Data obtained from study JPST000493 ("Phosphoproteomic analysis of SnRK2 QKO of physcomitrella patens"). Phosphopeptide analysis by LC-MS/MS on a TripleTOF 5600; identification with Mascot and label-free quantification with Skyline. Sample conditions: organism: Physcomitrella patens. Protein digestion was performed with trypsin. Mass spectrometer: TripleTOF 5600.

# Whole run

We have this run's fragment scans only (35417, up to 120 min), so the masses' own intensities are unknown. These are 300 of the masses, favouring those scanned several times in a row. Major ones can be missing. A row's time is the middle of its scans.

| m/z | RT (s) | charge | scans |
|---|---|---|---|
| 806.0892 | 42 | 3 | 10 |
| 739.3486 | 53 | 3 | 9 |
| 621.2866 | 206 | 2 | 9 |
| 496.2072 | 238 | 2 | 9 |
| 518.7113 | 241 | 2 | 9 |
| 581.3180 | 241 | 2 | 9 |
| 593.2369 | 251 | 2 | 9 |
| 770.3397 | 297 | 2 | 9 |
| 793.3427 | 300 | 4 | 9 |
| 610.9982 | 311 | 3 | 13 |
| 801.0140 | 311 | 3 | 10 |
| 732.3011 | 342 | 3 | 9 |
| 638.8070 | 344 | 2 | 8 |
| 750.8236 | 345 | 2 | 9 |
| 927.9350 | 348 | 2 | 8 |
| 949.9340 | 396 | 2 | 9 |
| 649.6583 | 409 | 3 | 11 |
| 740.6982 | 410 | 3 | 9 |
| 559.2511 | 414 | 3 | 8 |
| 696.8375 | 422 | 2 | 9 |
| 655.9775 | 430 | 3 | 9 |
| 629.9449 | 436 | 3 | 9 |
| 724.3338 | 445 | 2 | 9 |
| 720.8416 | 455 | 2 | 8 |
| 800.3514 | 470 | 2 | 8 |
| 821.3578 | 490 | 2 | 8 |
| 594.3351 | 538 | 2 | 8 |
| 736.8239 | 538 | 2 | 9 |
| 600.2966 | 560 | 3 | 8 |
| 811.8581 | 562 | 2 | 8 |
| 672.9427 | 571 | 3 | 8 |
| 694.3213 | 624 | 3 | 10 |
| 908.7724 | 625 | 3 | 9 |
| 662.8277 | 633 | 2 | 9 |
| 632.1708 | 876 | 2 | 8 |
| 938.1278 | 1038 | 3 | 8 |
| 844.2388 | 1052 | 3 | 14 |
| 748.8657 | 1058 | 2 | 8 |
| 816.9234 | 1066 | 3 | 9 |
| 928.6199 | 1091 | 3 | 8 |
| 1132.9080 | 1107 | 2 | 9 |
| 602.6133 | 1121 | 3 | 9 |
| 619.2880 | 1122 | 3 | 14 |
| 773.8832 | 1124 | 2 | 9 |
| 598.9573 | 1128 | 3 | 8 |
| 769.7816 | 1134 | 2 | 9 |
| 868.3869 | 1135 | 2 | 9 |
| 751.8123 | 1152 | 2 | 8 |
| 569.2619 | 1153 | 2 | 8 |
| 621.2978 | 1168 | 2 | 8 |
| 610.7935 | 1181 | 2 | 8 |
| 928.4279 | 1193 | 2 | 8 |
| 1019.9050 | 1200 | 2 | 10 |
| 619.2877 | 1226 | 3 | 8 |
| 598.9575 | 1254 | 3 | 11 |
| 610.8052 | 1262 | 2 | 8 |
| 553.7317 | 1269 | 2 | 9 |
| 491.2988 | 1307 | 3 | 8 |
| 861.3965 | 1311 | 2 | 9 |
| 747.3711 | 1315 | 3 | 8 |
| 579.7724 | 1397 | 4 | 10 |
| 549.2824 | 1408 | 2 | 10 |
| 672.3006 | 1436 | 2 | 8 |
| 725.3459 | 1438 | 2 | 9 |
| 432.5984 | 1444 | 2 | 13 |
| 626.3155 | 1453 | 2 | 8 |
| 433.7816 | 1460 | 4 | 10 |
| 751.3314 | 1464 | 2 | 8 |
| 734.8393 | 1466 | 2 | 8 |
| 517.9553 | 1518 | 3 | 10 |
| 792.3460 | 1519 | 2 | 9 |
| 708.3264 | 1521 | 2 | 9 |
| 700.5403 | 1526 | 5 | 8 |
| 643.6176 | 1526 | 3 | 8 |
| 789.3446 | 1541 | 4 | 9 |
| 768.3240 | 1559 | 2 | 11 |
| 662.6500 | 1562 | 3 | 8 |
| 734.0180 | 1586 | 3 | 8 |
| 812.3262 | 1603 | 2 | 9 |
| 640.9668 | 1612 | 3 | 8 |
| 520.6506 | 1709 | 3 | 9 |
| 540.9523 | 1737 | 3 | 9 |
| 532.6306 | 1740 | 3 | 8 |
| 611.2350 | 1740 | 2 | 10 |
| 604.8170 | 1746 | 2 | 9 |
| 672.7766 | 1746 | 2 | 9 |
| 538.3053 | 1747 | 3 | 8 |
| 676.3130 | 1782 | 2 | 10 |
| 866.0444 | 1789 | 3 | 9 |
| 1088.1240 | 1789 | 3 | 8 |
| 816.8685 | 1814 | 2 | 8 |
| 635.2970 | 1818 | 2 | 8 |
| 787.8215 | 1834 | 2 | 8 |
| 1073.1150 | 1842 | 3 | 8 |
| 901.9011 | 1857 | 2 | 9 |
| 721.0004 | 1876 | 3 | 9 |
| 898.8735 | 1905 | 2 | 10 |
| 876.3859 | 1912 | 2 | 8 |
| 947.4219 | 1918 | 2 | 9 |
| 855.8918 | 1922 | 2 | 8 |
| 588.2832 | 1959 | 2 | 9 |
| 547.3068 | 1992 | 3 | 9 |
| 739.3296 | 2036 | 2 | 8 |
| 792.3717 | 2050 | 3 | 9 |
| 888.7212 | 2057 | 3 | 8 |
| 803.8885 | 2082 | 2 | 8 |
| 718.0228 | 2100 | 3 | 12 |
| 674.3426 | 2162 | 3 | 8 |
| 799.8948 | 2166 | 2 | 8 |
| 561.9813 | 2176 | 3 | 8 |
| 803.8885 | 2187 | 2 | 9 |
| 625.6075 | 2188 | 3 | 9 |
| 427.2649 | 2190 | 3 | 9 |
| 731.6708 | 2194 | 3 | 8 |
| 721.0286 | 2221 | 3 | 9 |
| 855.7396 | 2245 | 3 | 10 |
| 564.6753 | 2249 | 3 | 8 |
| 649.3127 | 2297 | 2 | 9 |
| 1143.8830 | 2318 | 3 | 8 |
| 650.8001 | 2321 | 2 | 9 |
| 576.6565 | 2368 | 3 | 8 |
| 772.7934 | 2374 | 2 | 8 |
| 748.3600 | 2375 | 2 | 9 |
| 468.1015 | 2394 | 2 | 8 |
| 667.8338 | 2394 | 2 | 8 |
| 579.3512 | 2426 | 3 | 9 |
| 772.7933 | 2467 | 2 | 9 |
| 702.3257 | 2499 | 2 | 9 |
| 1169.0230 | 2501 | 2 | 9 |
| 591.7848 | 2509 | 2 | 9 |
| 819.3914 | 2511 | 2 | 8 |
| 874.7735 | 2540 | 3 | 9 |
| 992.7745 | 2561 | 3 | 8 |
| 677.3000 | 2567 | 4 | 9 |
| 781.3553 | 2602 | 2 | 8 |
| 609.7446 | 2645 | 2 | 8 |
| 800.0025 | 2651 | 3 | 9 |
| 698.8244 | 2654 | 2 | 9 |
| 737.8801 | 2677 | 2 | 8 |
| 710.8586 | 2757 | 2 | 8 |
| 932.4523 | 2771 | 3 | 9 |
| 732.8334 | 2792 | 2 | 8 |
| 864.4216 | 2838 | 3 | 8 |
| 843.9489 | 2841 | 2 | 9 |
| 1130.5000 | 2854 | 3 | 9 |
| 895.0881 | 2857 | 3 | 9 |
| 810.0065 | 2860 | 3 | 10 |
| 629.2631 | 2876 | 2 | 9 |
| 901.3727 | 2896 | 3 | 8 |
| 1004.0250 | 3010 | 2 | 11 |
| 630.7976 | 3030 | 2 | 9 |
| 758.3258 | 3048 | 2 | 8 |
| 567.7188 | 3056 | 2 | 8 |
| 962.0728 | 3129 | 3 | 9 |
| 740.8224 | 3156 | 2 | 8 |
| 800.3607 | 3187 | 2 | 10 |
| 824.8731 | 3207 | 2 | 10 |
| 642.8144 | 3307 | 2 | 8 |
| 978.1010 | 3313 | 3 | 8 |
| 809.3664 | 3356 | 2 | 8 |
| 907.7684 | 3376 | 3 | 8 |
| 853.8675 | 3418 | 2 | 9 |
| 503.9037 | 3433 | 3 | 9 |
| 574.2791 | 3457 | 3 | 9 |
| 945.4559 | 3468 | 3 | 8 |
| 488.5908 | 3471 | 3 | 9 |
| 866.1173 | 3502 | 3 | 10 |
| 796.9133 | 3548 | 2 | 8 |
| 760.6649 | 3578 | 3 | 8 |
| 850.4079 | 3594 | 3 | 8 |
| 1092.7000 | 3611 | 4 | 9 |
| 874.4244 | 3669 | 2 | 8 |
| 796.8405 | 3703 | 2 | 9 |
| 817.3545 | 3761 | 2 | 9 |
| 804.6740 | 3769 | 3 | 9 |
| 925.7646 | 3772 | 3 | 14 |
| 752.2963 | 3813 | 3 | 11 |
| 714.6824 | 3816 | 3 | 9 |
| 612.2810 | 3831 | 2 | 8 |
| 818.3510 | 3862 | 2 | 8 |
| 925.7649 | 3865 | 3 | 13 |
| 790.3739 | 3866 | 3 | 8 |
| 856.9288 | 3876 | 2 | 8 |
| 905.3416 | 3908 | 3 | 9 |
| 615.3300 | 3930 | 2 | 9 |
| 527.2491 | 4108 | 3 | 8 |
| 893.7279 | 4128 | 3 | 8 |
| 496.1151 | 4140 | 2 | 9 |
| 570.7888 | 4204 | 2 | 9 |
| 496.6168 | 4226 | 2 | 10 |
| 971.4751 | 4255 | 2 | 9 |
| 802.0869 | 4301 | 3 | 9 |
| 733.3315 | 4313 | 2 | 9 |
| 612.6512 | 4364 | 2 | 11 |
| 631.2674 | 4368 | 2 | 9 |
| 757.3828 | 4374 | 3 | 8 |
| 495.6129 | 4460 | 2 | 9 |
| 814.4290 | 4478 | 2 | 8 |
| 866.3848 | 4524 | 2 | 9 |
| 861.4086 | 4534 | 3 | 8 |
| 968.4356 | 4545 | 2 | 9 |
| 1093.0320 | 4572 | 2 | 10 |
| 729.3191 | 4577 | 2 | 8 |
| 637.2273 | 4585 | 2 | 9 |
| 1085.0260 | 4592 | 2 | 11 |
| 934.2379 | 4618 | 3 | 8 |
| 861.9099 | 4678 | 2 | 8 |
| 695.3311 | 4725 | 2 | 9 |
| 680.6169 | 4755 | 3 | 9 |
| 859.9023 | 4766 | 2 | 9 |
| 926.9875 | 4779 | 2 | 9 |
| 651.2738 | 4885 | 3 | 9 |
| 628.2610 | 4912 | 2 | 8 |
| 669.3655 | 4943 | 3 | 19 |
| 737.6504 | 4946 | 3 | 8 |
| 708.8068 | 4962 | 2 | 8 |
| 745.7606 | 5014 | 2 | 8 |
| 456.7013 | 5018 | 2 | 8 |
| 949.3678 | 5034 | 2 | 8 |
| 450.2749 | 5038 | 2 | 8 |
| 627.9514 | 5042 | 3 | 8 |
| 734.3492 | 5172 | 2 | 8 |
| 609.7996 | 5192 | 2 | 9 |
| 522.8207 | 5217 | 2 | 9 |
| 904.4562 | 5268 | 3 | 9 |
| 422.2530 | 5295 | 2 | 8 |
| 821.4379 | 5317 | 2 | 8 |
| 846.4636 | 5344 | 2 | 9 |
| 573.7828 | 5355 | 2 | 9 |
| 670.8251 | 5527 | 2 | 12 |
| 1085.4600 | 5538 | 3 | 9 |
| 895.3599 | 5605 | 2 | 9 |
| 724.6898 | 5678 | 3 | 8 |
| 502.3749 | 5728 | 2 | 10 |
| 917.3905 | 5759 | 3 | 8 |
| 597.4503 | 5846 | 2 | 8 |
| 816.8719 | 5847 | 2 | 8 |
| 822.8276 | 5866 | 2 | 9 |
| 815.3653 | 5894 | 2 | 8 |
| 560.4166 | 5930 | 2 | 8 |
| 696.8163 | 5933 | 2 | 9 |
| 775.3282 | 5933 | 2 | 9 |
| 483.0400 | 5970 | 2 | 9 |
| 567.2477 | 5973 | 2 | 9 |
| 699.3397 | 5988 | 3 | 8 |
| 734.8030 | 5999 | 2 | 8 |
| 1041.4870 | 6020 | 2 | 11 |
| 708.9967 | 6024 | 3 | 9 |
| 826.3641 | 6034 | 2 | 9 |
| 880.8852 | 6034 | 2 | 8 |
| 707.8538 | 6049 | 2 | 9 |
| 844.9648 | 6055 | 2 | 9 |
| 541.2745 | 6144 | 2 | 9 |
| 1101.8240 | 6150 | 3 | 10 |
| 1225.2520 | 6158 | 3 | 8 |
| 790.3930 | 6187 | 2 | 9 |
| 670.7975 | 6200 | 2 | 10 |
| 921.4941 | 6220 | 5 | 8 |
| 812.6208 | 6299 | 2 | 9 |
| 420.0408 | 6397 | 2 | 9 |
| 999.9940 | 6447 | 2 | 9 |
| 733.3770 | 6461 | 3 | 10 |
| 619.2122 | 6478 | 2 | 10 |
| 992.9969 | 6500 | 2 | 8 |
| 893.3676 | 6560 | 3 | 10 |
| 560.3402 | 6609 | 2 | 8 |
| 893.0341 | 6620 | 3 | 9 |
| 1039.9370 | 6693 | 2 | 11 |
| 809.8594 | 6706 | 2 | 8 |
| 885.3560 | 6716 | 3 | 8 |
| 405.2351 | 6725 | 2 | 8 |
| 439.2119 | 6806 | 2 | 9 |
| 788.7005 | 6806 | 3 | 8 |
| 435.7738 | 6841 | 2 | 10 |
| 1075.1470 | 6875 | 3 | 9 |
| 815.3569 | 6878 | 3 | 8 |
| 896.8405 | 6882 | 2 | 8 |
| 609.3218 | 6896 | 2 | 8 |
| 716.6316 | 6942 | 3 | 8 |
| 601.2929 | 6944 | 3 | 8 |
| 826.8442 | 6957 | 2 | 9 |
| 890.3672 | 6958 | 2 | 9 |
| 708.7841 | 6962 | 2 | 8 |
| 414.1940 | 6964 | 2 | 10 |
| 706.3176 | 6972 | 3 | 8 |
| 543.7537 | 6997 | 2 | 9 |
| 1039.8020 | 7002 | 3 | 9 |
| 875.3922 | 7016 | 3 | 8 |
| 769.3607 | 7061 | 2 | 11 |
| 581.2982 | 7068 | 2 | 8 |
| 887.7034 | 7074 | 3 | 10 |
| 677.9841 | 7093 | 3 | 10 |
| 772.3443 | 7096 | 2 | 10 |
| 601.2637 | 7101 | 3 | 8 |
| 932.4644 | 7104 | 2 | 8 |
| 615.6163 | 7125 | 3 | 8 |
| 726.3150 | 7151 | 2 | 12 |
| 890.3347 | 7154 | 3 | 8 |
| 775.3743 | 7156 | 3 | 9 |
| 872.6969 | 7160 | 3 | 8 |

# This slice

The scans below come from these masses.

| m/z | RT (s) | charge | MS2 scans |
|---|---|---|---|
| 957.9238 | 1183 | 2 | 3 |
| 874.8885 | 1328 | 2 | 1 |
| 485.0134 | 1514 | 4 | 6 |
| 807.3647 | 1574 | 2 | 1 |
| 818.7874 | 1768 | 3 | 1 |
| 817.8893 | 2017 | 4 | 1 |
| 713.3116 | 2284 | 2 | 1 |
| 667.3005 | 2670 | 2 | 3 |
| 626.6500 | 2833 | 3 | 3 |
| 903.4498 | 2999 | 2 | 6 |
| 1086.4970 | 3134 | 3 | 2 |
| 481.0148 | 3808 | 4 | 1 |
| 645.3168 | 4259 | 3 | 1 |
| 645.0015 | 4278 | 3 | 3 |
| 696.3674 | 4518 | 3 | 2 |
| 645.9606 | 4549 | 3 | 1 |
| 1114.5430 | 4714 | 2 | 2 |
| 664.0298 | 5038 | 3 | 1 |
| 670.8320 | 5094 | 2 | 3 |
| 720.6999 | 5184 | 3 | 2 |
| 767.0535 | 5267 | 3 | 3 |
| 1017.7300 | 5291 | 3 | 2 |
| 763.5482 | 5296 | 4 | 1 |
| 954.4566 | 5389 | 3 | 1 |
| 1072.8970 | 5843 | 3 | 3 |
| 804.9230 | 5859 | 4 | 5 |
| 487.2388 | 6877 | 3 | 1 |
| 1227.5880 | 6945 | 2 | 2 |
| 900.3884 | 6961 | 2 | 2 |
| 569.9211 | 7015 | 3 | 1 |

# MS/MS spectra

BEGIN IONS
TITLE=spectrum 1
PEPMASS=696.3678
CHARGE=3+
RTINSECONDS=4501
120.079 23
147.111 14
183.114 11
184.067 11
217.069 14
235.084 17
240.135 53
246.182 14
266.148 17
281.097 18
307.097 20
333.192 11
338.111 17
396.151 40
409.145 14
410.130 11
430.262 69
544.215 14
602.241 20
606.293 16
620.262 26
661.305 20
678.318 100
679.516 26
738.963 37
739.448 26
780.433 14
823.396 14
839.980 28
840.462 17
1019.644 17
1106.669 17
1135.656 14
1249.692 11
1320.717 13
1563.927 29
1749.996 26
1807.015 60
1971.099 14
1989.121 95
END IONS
Ions assigned: 147.111 y1, 246.182 y2, 430.262 y4, 738.963 y14++, 1563.927 y15, 839.980 y16++, 1749.996 y17, 1807.015 y18, 338.111 b3, 409.145 b4, 183.114 b2-H3PO4, 240.135 b3-H3PO4, 823.396 b9-H3PO4, 780.433 b16-H3PO4++
Peptide: S[+79.9663]LGADSPNVRPGISLIPSVK (good)

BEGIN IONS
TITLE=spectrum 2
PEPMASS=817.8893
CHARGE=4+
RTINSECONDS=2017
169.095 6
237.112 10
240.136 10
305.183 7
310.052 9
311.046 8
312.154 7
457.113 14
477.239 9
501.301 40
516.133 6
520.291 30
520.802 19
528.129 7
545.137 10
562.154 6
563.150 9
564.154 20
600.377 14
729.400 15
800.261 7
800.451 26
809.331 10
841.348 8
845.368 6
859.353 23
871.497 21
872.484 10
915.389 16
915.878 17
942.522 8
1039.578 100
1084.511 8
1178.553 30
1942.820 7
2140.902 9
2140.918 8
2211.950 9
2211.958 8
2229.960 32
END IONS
Ions assigned: 305.183 y3, 501.301 y5, 600.377 y6, 729.400 y7, 800.451 y8, 871.497 y9, 942.522 y10, 1039.578 y11, 520.291 y11++, 859.353 b7, 915.389 b16++, 1942.820 b17, 2229.960 b20, 841.348 b7-H2O, 2140.918 b19-H2O, 2211.950 b20-H2O, 240.136 int APA
Peptide: NNKEEEDPTDKDDGELLESAPAAAEVPVASK (good)

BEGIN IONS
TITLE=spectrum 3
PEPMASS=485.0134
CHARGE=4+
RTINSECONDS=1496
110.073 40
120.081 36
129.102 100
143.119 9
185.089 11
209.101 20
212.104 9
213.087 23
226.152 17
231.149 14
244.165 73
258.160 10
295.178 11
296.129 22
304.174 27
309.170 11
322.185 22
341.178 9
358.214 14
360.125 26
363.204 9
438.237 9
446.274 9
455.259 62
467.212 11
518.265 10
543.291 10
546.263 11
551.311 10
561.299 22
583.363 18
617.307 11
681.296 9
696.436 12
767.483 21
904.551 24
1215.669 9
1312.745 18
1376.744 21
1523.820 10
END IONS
Ions assigned: 244.165 y2, 358.214 y3, 455.259 y4, 583.363 y5, 696.436 y6, 767.483 y7, 904.551 y8, 1376.744 y12, 1523.820 y13, 551.311 y14+++, 561.299 b5, 129.102 y1-H2O, 341.178 y3-NH3, 438.237 y4-NH3, 1312.745 y12-CH4SO, 543.291 b5-H2O, 212.104 int PN, 213.087 int PD, 360.125 int PDM[+15.9949], 110.073 imm(H), 120.081 imm(F)
Peptide: DGIKFPDM[+15.9949]IHALKPNPK (firm)

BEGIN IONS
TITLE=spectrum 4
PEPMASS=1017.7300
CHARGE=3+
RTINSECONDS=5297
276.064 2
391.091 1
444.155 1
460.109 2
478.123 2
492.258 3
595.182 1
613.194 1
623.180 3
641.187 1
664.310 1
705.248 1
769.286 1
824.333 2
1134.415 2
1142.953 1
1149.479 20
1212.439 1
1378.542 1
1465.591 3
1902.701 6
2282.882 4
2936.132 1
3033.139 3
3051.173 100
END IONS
Ions assigned: 492.258 y4, 664.310 y6, 824.333 y7, 1149.479 y10, 1378.542 y12, 1465.591 y13, 2282.882 y20, 2936.132 y25, 276.064 b2, 391.091 b3, 478.123 b4, 641.187 b5, 769.286 b6, 1212.439 b10, 1902.701 b16, 460.109 b4-H2O, 623.180 b5-H2O, 613.194 a5, 3051.173 parent, 444.155 int PGC[+57.0215]E
Peptide: DC[+57.0215]DSYKPGC[+57.0215]ETC[+57.0215]ISNDPNNC[+57.0215]GDC[+57.0215]GKK (firm)

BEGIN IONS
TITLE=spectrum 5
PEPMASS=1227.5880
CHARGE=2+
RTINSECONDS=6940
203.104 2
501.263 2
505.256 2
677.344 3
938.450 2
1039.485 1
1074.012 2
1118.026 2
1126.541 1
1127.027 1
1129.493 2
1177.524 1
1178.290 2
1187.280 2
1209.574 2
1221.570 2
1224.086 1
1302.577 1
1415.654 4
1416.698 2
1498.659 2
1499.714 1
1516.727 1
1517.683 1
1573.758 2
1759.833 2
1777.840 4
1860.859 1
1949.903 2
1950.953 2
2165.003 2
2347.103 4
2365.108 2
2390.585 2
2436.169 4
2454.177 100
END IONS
Ions assigned: 505.256 y5, 677.344 y7, 938.450 y10, 1039.485 y11, 1302.577 b11, 1415.654 b12, 1516.727 b13, 1573.758 b14, 1777.840 b16, 1949.903 b18, 2165.003 b20, 1126.541 b21++, 2365.108 b22, 1759.833 b16-H2O, 1860.859 b17-H2O, 1074.012 b20-H2O++, 1118.026 b21-NH3++, 2347.103 b22-H2O
Peptide: ELGMPIVM[+15.9949]HDYLTGGFTANTSLA (tentative); alternatively ELGM[+15.9949]PIVMHDYLTGGFTANTSLA (tentative)

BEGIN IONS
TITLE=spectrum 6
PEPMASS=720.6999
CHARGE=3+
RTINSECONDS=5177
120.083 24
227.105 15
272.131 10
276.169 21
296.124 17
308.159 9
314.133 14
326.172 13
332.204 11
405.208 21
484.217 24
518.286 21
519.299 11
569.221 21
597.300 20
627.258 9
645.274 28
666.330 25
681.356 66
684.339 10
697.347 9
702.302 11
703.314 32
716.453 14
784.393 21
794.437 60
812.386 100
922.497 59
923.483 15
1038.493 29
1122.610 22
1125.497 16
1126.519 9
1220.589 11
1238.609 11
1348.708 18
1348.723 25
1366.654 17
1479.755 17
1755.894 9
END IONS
Ions assigned: 276.169 y2, 405.208 y3, 518.286 y4, 681.356 y5, 794.437 y6, 922.497 y7, 1122.610 y9, 1348.708 y11, 272.131 b2, 484.217 b4, 597.300 b5, 684.339 b6, 812.386 b7, 1038.493 b9, 1125.497 b10, 1238.609 b11, 1366.654 b12, 1479.755 b13, 1755.894 b15, 666.330 b6-H2O, 1220.589 b11-H2O, 784.393 a7, 296.124 int PES-H2O, 314.133 int PES, 326.172 int PDL
Peptide: DRPDLSQPESLQLYLETR (firm)

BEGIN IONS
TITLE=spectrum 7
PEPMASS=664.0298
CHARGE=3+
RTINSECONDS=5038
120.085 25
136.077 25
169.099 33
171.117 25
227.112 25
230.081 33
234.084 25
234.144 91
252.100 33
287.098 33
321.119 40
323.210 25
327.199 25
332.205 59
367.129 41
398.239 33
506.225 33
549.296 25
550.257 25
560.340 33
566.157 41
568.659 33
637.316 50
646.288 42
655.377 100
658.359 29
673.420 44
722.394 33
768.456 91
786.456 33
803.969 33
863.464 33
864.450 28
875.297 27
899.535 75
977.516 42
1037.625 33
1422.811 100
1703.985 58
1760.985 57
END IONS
Ions assigned: 234.144 y2, 560.340 y6, 673.420 y7, 1037.625 y11, 655.377 y14++, 1422.811 y15, 768.456 y16++, 803.969 y17++, 1703.985 y18, 1760.985 y19, 230.081 b2, 287.098 b3, 367.129 b4-NH3, 550.257 b6-H2O, 658.359 parent-NH3+++, 169.099 int PA, 398.239 int LLNG
Peptide: DNGPALLNGTGHGLLGGIVSK (firm)

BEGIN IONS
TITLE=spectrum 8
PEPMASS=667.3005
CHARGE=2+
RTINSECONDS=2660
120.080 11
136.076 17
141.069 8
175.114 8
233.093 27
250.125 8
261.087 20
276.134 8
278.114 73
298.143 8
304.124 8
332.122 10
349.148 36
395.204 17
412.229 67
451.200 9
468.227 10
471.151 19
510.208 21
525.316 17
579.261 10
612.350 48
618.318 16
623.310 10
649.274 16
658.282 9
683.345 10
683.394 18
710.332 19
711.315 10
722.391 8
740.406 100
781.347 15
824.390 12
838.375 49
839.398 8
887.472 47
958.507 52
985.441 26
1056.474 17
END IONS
Ions assigned: 510.208 y4, 710.332 y6, 781.347 y7, 838.375 y8, 985.441 y9, 1056.474 y10, 278.114 b2, 349.148 b3, 711.315 b7, 824.390 b8, 412.229 y4-H3PO4, 525.316 y5-H3PO4, 612.350 y6-H3PO4, 683.394 y7-H3PO4, 740.406 y8-H3PO4, 887.472 y9-H3PO4, 958.507 y10-H3PO4, 261.087 b2-NH3, 332.122 b3-NH3, 618.318 parent-H3PO4++, 658.282 parent-H2O++, 276.134 int AFG, 120.080 imm(F), 136.076 imm(Y)
Peptide: YNAFGASLPS[+79.9663]AR (firm)

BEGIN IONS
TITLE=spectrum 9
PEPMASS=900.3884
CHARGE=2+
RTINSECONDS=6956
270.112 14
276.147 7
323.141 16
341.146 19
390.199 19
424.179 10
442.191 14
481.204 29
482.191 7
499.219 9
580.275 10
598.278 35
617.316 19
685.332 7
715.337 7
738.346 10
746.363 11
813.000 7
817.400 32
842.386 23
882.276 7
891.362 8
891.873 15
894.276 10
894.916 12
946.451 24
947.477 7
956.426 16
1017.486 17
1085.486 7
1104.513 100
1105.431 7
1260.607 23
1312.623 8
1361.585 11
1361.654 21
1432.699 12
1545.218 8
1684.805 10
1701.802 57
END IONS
Ions assigned: 390.199 y3, 617.316 y5, 746.363 y6, 817.400 y7, 946.451 y8, 1017.486 y9, 1104.513 y10, 1260.607 y12, 1361.654 y13, 1432.699 y14, 270.112 b3-H3PO4, 341.146 b4-H3PO4, 442.191 b5-H3PO4, 499.219 b6-H3PO4, 598.278 b7-H3PO4, 956.426 b11-H3PO4, 1085.486 b12-H3PO4, 1312.623 b14-H3PO4, 891.873 parent-NH3++
Peptide: AS[+79.9663]Q[+0.9840]ATGVSAEAENLNEK (good)

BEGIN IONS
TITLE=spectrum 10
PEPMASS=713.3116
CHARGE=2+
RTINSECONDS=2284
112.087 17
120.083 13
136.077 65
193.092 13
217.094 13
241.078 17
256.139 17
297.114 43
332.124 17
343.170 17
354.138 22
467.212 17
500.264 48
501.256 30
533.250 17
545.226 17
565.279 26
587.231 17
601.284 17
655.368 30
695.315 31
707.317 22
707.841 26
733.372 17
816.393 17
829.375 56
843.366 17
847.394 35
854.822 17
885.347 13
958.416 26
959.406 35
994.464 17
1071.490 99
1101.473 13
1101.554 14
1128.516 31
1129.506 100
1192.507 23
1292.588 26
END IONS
Ions assigned: 297.114 y2, 467.212 y4, 695.315 y6, 545.226 b5, 959.406 b8, 1129.506 b10, 1292.588 b11, 241.078 b2-H2O, 136.077 imm(Y)
Peptide: EENTAWDIGIYD (tentative)

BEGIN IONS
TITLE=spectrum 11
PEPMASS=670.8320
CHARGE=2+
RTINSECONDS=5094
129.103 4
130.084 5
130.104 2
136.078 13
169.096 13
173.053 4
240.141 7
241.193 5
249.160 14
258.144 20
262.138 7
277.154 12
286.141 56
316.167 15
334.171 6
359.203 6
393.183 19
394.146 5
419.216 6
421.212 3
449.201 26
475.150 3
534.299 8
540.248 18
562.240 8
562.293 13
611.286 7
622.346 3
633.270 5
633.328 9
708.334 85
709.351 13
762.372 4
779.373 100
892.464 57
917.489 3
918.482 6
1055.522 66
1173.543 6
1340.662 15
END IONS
Ions assigned: 262.138 y2, 393.183 y3, 540.248 y4, 611.286 y5, 708.334 y6, 779.373 y7, 892.464 y8, 1055.522 y9, 173.053 b2, 286.141 b3, 449.201 b4, 562.293 b5, 633.328 b6, 129.103 y1-H2O, 258.144 a3, 1340.662 parent, 169.096 int AP, 249.160 int LY-CO, 277.154 int LY, 316.167 int PAF, 394.146 int FMD, 136.078 imm(Y)
Peptide: DGLYIAPAFMDK (firm)

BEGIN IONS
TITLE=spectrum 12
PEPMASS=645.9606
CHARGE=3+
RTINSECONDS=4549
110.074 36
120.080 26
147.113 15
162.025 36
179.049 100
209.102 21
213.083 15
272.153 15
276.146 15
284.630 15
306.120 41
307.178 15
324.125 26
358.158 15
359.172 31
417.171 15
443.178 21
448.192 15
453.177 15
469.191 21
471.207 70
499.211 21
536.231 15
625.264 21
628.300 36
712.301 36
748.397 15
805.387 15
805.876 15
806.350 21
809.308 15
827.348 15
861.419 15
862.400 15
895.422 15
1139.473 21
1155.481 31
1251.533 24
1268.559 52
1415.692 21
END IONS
Ions assigned: 179.049 y1, 209.102 b2, 324.125 b3, 471.207 b4, 284.630 b5++, 625.264 b6, 712.301 b7, 499.211 b10++, 1155.481 b12, 1268.559 b13, 306.120 b3-H2O, 809.308 b8-NH3, 1251.533 b13-NH3, 120.080 imm(F)
Peptide: HADFPGSNNGTGLFQTIC[+57.0215] (firm)

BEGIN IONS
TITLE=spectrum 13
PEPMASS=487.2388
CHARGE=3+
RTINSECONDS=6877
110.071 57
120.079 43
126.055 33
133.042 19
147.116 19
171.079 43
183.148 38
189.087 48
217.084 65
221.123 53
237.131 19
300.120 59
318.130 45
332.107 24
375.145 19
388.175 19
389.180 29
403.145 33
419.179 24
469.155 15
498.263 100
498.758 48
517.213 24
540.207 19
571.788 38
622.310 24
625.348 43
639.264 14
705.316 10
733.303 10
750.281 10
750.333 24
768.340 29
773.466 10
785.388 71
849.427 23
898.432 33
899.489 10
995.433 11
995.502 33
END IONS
Ions assigned: 625.348 y6, 995.502 y9, 498.263 y9++, 571.788 y10++, 622.310 y11++, 217.084 b2, 318.130 b3, 768.340 y7-NH3, 300.120 b3-H2O, 189.087 a2, 110.071 imm(H), 120.079 imm(F), 133.042 imm(C(cam))
Peptide: SETFPLC[+57.0215]NGAHVK (good)

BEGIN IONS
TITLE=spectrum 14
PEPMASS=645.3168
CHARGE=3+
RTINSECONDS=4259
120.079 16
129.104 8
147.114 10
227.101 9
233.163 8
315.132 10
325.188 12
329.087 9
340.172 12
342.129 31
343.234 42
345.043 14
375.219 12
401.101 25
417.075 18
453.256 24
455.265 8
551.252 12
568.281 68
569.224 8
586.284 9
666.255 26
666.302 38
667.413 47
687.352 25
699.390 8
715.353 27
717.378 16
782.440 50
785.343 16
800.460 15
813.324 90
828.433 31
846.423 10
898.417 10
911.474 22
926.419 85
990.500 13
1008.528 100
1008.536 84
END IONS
Ions assigned: 147.114 y1, 343.234 y3, 667.413 y6, 782.440 y7, 911.474 y8, 1008.536 y9, 666.255 b5, 813.324 b6, 926.419 b7, 340.172 b3-H3PO4, 453.256 b4-H3PO4, 568.281 b5-H3PO4, 715.353 b6-H3PO4, 828.433 b7-H3PO4, 898.417 a7, 227.101 int PE, 325.188 int PVQ, 342.129 int PED, 120.079 imm(F)
Peptide: RNS[+79.9663]IDFLPEDPVQPVK (firm)

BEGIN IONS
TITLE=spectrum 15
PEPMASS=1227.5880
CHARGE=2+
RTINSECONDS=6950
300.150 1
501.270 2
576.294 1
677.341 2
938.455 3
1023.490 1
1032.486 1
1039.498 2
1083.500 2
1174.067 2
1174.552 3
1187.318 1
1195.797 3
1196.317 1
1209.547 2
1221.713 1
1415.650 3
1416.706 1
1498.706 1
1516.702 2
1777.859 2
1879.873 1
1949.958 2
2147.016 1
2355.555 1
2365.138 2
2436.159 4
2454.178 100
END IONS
Ions assigned: 576.294 y6, 677.341 y7, 938.455 y10, 1039.498 y11, 300.150 b3, 1415.650 b12, 1516.702 b13, 1777.859 b16, 1032.486 b19++, 2365.138 b22, 1498.706 b13-H2O, 1023.490 b19-H2O++, 2147.016 b20-H2O, 1174.067 b22-H2O++, 1174.552 b22-NH3++
Peptide: ELGMPIVM[+15.9949]HDYLTGGFTANTSLA (tentative); alternatively ELGM[+15.9949]PIVMHDYLTGGFTANTSLA (speculative)

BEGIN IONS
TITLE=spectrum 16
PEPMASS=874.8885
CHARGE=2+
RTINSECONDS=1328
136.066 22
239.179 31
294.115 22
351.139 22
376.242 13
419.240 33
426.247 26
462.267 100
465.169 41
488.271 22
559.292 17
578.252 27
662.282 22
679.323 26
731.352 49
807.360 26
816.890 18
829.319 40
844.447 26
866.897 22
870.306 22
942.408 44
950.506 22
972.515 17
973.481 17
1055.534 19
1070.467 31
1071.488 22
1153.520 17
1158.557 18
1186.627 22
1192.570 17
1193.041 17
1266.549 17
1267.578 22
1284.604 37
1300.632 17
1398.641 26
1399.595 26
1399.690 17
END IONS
Ions assigned: 294.115 y2, 351.139 y3, 465.169 y4, 578.252 y5, 807.360 y7, 419.240 b3, 829.319 b7, 942.408 b8, 1070.467 b9, 1284.604 b11, 1398.641 b12, 662.282 y6-NH3, 488.271 b4-H3PO4, 559.292 b5-H3PO4, 731.352 b7-H3PO4, 844.447 b8-H3PO4, 1153.520 b10-H2O, 1186.627 b11-H3PO4, 1267.578 b11-NH3
Peptide: RVYS[+79.9663]AGDIQTLNGM[+15.9949]Q (firm)

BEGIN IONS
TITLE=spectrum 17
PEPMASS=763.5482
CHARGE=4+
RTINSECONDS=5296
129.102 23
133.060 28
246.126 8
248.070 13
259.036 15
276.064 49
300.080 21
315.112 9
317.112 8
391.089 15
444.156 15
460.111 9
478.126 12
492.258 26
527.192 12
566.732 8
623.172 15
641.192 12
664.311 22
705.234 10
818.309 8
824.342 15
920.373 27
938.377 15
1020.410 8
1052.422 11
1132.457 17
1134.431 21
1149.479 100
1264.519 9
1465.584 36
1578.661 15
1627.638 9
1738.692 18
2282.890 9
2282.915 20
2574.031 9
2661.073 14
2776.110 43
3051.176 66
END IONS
Same neutral mass as scan 4, in a different charge state and at about the same time. The peaks in common include scan 4's b4, b5, y4, y6, y7, y10, y13 and y20.
Ions assigned: 492.258 y4, 664.311 y6, 824.342 y7, 938.377 y8, 1052.422 y9, 1149.479 y10, 1264.519 y11, 1465.584 y13, 1578.661 y14, 1738.692 y15, 920.373 y16++, 2282.890 y20, 2574.031 y22, 2661.073 y23, 2776.110 y24, 276.064 b2, 391.089 b3, 478.126 b4, 641.192 b5, 129.102 y1-H2O, 1132.457 y10-NH3, 566.732 y10-NH3++, 460.111 b4-H2O, 623.172 b5-H2O, 248.070 a2, 3051.176 parent, 315.112 int PGC[+57.0215], 444.156 int PGC[+57.0215]E, 705.234 int PGC[+57.0215]ETC[+57.0215]
Peptide: DC[+57.0215]DSYKPGC[+57.0215]ETC[+57.0215]ISNDPNNC[+57.0215]GDC[+57.0215]GKK (firm)

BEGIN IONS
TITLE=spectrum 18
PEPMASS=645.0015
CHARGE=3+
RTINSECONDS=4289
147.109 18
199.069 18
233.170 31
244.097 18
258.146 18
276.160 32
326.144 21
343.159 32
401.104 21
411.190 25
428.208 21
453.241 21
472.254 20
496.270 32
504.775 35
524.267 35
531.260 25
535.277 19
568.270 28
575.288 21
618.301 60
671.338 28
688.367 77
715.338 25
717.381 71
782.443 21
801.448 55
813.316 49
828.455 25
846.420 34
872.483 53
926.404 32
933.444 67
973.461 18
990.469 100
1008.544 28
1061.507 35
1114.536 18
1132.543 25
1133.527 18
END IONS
Ions assigned: 276.160 y2, 618.301 y5, 717.381 y6, 846.420 y7, 933.444 y8, 990.469 y9, 1061.507 y10, 531.260 y10++, 1132.543 y11, 575.288 b5, 688.367 b6, 801.448 b7, 872.483 b8, 258.146 y2-H2O, 973.461 y9-NH3, 1114.536 y11-H2O, 671.338 b6-NH3, 343.159 int EVN
Peptide: FLQGEIIAAGSEVNEVEK (firm)

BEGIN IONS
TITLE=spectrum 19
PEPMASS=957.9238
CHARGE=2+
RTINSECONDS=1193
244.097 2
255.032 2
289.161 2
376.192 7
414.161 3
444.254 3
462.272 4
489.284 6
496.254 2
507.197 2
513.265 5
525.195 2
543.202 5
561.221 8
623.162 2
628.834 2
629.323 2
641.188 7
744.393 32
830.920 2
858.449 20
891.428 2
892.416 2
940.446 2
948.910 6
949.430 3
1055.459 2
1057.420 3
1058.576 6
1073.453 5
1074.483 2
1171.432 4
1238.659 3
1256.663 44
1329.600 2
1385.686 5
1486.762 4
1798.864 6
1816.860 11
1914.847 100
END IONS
Ions assigned: 289.161 y2, 376.192 y3, 489.284 y4, 744.393 y7, 858.449 y8, 1058.576 y10, 1256.663 y12, 628.834 y12++, 1385.686 y13, 1486.762 y14, 830.920 y16++, 1057.420 b10, 1171.432 b11, 1238.659 y12-H2O, 244.097 b3-H3PO4, 561.221 b6-H3PO4, 641.188 b6-H2O, 948.910 parent-H2O++, 949.430 parent-NH3++, 1914.847 parent, 513.265 int PTSLN
Peptide: S[+79.9663]SSSTEPTSLNPSALSNR (tentative); alternatively SS[+79.9663]SSTEPTSLNPSALSNR (speculative); alternatively SSS[+79.9663]STEPTSLNPSALSNR (speculative); alternatively SSSS[+79.9663]TEPTSLNPSALSNR (speculative)

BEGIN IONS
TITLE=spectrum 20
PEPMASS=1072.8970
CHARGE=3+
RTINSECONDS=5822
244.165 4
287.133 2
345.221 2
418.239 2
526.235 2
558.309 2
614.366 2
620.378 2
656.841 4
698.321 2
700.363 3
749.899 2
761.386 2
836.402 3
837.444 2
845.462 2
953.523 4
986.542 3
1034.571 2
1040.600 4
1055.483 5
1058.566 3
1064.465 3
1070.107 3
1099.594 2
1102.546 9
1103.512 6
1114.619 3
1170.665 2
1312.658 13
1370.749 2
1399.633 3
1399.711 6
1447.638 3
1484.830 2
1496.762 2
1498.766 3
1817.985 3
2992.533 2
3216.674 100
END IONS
Ions assigned: 244.165 y2, 418.239 y4, 698.321 y6, 1102.546 y10, 1312.658 y12, 656.841 y12++, 1399.711 y13, 700.363 y13++, 1498.766 y14, 749.899 y14++, 620.378 b6, 1114.619 b11, 614.366 b12++, 1484.830 b15, 1817.985 b18
Peptide: KPPPVTPPTQAIAADSFVSPLPGIHS[+79.9663]ISSPK (tentative); alternatively KPPPVTPPTQAIAADSFVSPLPGIHSISS[+79.9663]PK (speculative); alternatively KPPPVTPPTQAIAADSFVSPLPGIHSIS[+79.9663]SPK (speculative)

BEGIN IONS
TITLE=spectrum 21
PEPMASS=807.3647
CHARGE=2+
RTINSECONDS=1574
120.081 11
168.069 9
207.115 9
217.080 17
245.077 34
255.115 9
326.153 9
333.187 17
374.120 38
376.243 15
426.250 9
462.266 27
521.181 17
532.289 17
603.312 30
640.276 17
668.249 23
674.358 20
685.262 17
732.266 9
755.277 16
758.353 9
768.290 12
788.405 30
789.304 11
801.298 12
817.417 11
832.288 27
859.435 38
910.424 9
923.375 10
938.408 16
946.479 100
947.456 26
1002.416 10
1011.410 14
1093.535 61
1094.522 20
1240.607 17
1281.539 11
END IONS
Ions assigned: 333.187 y3, 532.289 y5, 603.312 y6, 674.358 y7, 788.405 y8, 859.435 y9, 946.479 y10, 1093.535 y11, 1240.607 y12, 245.077 b2, 374.120 b3, 521.181 b4, 668.249 b5, 755.277 b6, 1011.410 b9, 1281.539 b12, 217.080 a2, 120.081 imm(F)
Peptide: DEEFFSANAAAQASR (firm)

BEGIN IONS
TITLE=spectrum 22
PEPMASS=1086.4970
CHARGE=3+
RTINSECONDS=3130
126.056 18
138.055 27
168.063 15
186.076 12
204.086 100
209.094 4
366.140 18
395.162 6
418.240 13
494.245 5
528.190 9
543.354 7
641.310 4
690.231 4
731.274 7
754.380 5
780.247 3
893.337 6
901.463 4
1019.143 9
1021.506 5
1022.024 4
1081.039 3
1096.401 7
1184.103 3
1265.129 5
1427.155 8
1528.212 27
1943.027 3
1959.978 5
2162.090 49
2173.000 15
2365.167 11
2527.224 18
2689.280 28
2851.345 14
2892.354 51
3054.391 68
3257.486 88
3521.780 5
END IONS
Ions assigned: 543.354 y5, 395.162 b4, 494.245 b5, 641.310 b6, 754.380 b7, 901.463 b8, 138.055 HexNAc fragment, 168.063 HexNAc-2H2O, 186.076 HexNAc-H2O, 204.086 HexNAc, 366.140 HexHexNAc, 528.190 Hex2HexNAc, 2162.090 Y1, 2365.167 Y2, 2527.224 Y3, 2689.280 Y4, 2851.345 Y5, 3257.486 parent
Peptide: DAAHVFLFNN[+1298.4760]GTEPVTVK (good)

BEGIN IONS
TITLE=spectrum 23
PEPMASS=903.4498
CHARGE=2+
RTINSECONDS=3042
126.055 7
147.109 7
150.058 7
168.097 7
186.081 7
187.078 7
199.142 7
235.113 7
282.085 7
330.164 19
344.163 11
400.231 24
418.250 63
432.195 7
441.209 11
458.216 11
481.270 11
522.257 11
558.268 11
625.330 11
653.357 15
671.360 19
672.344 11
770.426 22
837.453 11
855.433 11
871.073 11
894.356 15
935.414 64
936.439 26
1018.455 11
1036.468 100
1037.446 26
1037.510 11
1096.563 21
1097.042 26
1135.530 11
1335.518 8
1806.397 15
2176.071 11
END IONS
Ions assigned: 147.109 y1, 935.414 y9, 1036.468 y10, 1135.530 y11, 330.164 b3, 558.268 b5, 671.360 b6, 770.426 b7, 481.270 y5-H3PO4, 837.453 y9-H3PO4, 1018.455 y10-H2O, 653.357 b6-H2O
Peptide: VETLDLVTPASTPAS[+79.9663]PK (fair); alternatively VETLDLVTPAST[+79.9663]PASPK (speculative)

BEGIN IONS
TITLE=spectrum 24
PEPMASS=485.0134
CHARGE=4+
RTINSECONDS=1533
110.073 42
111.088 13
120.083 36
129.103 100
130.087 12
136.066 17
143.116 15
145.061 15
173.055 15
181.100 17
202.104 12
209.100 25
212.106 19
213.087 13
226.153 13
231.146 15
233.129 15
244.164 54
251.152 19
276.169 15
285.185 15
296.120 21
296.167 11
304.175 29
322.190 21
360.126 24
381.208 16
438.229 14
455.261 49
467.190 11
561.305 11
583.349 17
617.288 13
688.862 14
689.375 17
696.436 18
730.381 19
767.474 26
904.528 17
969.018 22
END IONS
Same precursor as scan 3. Recurring here: that scan's b5, y2, y4, y5, y6 and y7.
Ions assigned: 244.164 y2, 455.261 y4, 583.349 y5, 696.436 y6, 767.474 y7, 904.528 y8, 688.862 y12++, 173.055 b2, 561.305 b5, 129.103 y1-H2O, 130.087 y1-NH3, 226.153 y2-H2O, 438.229 y4-NH3, 145.061 a2, 969.018 parent++, 110.073 imm(H), 120.083 imm(F)
Peptide: DGIKFPDM[+15.9949]IHALKPNPK (firm)

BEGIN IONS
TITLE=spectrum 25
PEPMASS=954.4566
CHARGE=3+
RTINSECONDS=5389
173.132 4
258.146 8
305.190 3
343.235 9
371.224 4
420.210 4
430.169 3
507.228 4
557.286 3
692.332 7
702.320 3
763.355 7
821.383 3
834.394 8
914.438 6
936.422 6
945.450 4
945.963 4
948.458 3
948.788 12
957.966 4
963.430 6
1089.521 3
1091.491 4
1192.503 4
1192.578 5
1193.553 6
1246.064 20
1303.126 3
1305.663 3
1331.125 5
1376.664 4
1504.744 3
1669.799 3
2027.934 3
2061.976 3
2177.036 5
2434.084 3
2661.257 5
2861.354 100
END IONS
Ions assigned: 420.210 y4, 692.332 y7, 763.355 y8, 834.394 y9, 963.430 y10, 1091.491 y11, 1376.664 y14, 1504.744 y15, 821.383 y16++, 914.438 y18++, 957.966 y19++, 2061.976 y20, 2177.036 y21, 2434.084 y23, 1246.064 y24++, 2661.257 y26, 1331.125 y26++, 258.146 b3, 371.224 b4, 557.286 b6, 1669.799 b16, 2027.934 b19, 173.132 a2, 343.235 a4, 948.458 parent-H2O+++, 948.788 parent-NH3+++, 2861.354 parent
Peptide: SLGLGEQDFSSVHQALTQEAANASDSAK (firm)

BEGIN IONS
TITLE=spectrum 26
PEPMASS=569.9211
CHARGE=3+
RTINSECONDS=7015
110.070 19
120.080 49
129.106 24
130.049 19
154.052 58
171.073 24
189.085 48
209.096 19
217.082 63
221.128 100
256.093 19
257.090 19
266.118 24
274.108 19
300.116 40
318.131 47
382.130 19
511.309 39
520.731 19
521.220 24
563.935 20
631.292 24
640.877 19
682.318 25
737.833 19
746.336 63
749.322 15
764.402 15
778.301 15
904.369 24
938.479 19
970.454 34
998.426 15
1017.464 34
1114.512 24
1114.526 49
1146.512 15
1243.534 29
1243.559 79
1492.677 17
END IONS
Ions assigned: 511.309 y5, 1146.512 y8, 1243.559 y9, 746.336 y11++, 217.082 b2, 318.131 b3, 737.833 y11-NH3++, 300.116 b3-H2O, 189.085 a2, 110.070 imm(H), 120.080 imm(F)
Peptide: SETFPLC[+305.0682]NGAHVK (speculative)

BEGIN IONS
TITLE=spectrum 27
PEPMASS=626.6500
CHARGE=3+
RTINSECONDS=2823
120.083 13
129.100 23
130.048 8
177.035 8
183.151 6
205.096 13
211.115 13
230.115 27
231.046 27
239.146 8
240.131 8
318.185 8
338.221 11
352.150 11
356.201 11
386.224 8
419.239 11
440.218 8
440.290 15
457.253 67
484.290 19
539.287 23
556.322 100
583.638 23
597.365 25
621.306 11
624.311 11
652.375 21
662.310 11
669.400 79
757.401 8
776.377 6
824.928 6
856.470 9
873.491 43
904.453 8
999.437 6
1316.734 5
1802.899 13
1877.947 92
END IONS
Ions assigned: 230.115 y2, 457.253 y4, 556.322 y5, 669.400 y6, 873.491 y8, 484.290 b4, 597.365 b5, 824.928 b12++, 440.218 y4-NH3, 539.287 y5-NH3, 652.375 y6-NH3, 856.470 y8-NH3, 239.146 b2-H2O, 240.131 b2-NH3, 338.221 b3-H2O, 1877.947 parent, 205.096 int GF, 120.083 imm(F)
Peptide: KQVQIC[+305.0682]GFLVARPN (good)

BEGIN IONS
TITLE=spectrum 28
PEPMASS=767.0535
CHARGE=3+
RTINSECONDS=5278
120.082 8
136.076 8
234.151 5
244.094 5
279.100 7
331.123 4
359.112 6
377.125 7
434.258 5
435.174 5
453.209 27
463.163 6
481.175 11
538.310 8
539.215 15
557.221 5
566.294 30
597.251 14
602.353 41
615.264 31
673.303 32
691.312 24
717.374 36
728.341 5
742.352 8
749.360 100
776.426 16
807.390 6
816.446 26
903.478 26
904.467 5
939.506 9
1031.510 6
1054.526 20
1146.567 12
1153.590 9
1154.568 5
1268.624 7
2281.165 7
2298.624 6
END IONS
Ions assigned: 434.258 y4, 602.353 y6, 717.374 y7, 816.446 y8, 903.478 y9, 1146.567 y11, 453.209 b4, 566.294 b5, 776.426 b7, 939.506 b8, 1054.526 b9, 1153.590 b10, 1268.624 b11, 742.352 b13++, 244.094 int DQ, 279.100 int YD, 331.123 int DQS, 136.076 imm(Y)
Peptide: DSIHIPIYDVDQSVDPASLSK (firm)

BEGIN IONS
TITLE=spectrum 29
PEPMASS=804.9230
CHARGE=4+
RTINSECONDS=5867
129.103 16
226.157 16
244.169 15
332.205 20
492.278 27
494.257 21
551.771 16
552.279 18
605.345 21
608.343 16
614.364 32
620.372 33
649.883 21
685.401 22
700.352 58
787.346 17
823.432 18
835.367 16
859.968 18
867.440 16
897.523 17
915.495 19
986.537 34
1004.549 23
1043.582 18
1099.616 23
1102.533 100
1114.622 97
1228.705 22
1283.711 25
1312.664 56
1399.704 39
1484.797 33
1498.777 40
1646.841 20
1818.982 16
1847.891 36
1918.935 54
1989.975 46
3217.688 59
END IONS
Ions assigned: 244.169 y2, 835.367 y7, 1102.533 y10, 551.771 y10++, 1312.664 y12, 1399.704 y13, 700.352 y13++, 1498.777 y14, 823.432 y15++, 1847.891 y17, 1918.935 y18, 1989.975 y19, 226.157 b2, 620.372 b6, 1043.582 b10, 1114.622 b11, 614.364 b12++, 649.883 b13++, 685.401 b14++, 1484.797 b15, 859.968 b17++, 129.103 y1-H2O, 1004.549 y10-H3PO4, 897.523 b9-H2O, 605.345 b12-H2O++, 608.343 int PPTQAI
Peptide: KPPPVTPPTQAIAADSFVSPLPGIHSISS[+79.9663]PK (fair); alternatively KPPPVTPPTQAIAADSFVSPLPGIHSIS[+79.9663]SPK (speculative); alternatively KPPPVTPPTQAIAADSFVSPLPGIHS[+79.9663]ISSPK (speculative)

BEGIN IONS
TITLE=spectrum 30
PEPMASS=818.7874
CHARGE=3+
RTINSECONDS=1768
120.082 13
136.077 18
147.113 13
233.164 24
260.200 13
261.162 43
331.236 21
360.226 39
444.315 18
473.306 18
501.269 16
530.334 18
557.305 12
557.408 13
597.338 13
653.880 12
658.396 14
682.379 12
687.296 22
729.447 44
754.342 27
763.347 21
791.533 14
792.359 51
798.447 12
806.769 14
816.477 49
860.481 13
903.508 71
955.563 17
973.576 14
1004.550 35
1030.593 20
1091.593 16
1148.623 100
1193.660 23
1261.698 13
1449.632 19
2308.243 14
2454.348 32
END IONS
Ions assigned: 147.113 y1, 260.200 y2, 331.236 y3, 444.315 y4, 557.408 y5, 729.447 y7, 816.477 y8, 903.508 y9, 1004.550 y10, 1091.593 y11, 1148.623 y12, 1261.698 y13, 261.162 b2, 360.226 b3, 473.306 b4, 530.334 b5, 658.396 b7, 860.481 b9, 973.576 b10, 1030.593 b11, 1193.660 b12, 2308.243 b24, 955.563 b10-H2O, 233.164 a2, 2454.348 parent, 120.082 imm(F), 136.077 imm(Y)
Peptide: FLVLGGATTIGYLGSTSSGDLLAIK (firm)

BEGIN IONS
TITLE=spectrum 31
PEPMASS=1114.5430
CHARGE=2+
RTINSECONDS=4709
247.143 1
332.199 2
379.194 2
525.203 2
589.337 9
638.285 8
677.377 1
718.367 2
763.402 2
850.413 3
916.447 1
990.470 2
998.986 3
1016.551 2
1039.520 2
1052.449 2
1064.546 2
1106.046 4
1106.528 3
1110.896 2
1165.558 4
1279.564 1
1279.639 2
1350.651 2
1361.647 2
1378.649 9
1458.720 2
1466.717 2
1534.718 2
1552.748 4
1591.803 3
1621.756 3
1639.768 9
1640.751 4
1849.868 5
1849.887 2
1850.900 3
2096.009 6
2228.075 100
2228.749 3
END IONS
Ions assigned: 379.194 y3, 589.337 y5, 763.402 y7, 525.203 b5, 638.285 b6, 1052.449 b10, 1165.558 b11, 1378.649 b13, 1552.748 b15, 1639.768 b16, 1849.887 b18, 998.986 b19++, 2096.009 b20, 1361.647 b13-NH3, 1534.718 b15-H2O, 1621.756 b16-H2O, 916.447 b18-H2O++, 990.470 b19-NH3++, 1039.520 b20-H2O++, 1106.046 parent-NH3++, 2228.075 parent, 1850.900 b18 13C
Peptide: NSDHALPTTDINVSSSPIFVN (firm)

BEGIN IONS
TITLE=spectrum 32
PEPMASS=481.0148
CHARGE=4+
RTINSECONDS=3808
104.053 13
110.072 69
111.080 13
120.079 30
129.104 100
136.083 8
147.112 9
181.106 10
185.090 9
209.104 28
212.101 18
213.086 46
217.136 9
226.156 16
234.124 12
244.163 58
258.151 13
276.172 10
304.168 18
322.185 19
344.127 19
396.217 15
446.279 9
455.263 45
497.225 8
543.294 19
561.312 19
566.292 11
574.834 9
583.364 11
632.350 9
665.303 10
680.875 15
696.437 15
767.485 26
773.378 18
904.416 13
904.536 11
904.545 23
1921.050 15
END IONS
Relative to scan 3, the neutral mass is about 15.99 Da lighter. The peaks in common include scan 3's b5, y2, y4, y5, y6, y7 and y8.
Ions assigned: 147.112 y1, 244.163 y2, 455.263 y4, 583.364 y5, 696.437 y6, 767.485 y7, 904.536 y8, 574.834 y10++, 632.350 y11++, 680.875 y12++, 561.312 b5, 773.378 b7, 904.416 b8, 129.104 y1-H2O, 226.156 y2-H2O, 396.217 b4-H2O, 543.294 b5-H2O, 1921.050 parent, 209.104 int HA, 213.086 int PD, 276.172 int KF, 322.185 int IHA, 344.127 int PDM, 446.279 int GIKF, 104.053 imm(M), 110.072 imm(H), 120.079 imm(F)
Peptide: DGIKFPDMIHALKPNPK (firm)

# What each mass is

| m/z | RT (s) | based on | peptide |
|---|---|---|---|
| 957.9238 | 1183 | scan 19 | S[+79.9663]SSSTEPTSLNPSALSNR (site uncertain) |
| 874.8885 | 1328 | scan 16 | RVYS[+79.9663]AGDIQTLNGM[+15.9949]Q |
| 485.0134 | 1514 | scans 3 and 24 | DGIKFPDM[+15.9949]IHALKPNPK |
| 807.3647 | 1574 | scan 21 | DEEFFSANAAAQASR |
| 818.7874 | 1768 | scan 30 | FLVLGGATTIGYLGSTSSGDLLAIK |
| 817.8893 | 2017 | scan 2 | NNKEEEDPTDKDDGELLESAPAAAEVPVASK |
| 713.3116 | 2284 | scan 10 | EENTAWDIGIYD (only a guess) |
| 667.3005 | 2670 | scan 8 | YNAFGASLPS[+79.9663]AR |
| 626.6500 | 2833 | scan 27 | KQVQIC[+305.0682]GFLVARPN |
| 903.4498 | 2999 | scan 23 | VETLDLVTPASTPAS[+79.9663]PK (site uncertain) |
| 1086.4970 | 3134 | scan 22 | DAAHVFLFNN[+1298.4760]GTEPVTVK |
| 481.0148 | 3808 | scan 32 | DGIKFPDMIHALKPNPK |
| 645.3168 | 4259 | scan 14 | RNS[+79.9663]IDFLPEDPVQPVK |
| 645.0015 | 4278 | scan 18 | FLQGEIIAAGSEVNEVEK |
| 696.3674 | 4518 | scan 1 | S[+79.9663]LGADSPNVRPGISLIPSVK |
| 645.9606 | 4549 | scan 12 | HADFPGSNNGTGLFQTIC[+57.0215] |
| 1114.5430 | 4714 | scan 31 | NSDHALPTTDINVSSSPIFVN |
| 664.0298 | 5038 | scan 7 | DNGPALLNGTGHGLLGGIVSK |
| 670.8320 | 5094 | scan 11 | DGLYIAPAFMDK |
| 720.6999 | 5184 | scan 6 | DRPDLSQPESLQLYLETR |
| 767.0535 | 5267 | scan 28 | DSIHIPIYDVDQSVDPASLSK |
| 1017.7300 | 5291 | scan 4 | DC[+57.0215]DSYKPGC[+57.0215]ETC[+57.0215]ISNDPNNC[+57.0215]GDC[+57.0215]GKK |
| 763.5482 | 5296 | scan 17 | DC[+57.0215]DSYKPGC[+57.0215]ETC[+57.0215]ISNDPNNC[+57.0215]GDC[+57.0215]GKK |
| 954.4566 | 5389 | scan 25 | SLGLGEQDFSSVHQALTQEAANASDSAK |
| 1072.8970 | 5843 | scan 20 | KPPPVTPPTQAIAADSFVSPLPGIHS[+79.9663]ISSPK (site uncertain) |
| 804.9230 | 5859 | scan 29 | KPPPVTPPTQAIAADSFVSPLPGIHSISS[+79.9663]PK (site uncertain) |
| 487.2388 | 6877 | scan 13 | SETFPLC[+57.0215]NGAHVK |
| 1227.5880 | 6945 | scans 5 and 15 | ELGMPIVM[+15.9949]HDYLTGGFTANTSLA (site uncertain) |
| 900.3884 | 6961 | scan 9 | AS[+79.9663]Q[+0.9840]ATGVSAEAENLNEK |
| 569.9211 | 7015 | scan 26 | SETFPLC[+305.0682]NGAHVK (only a guess) |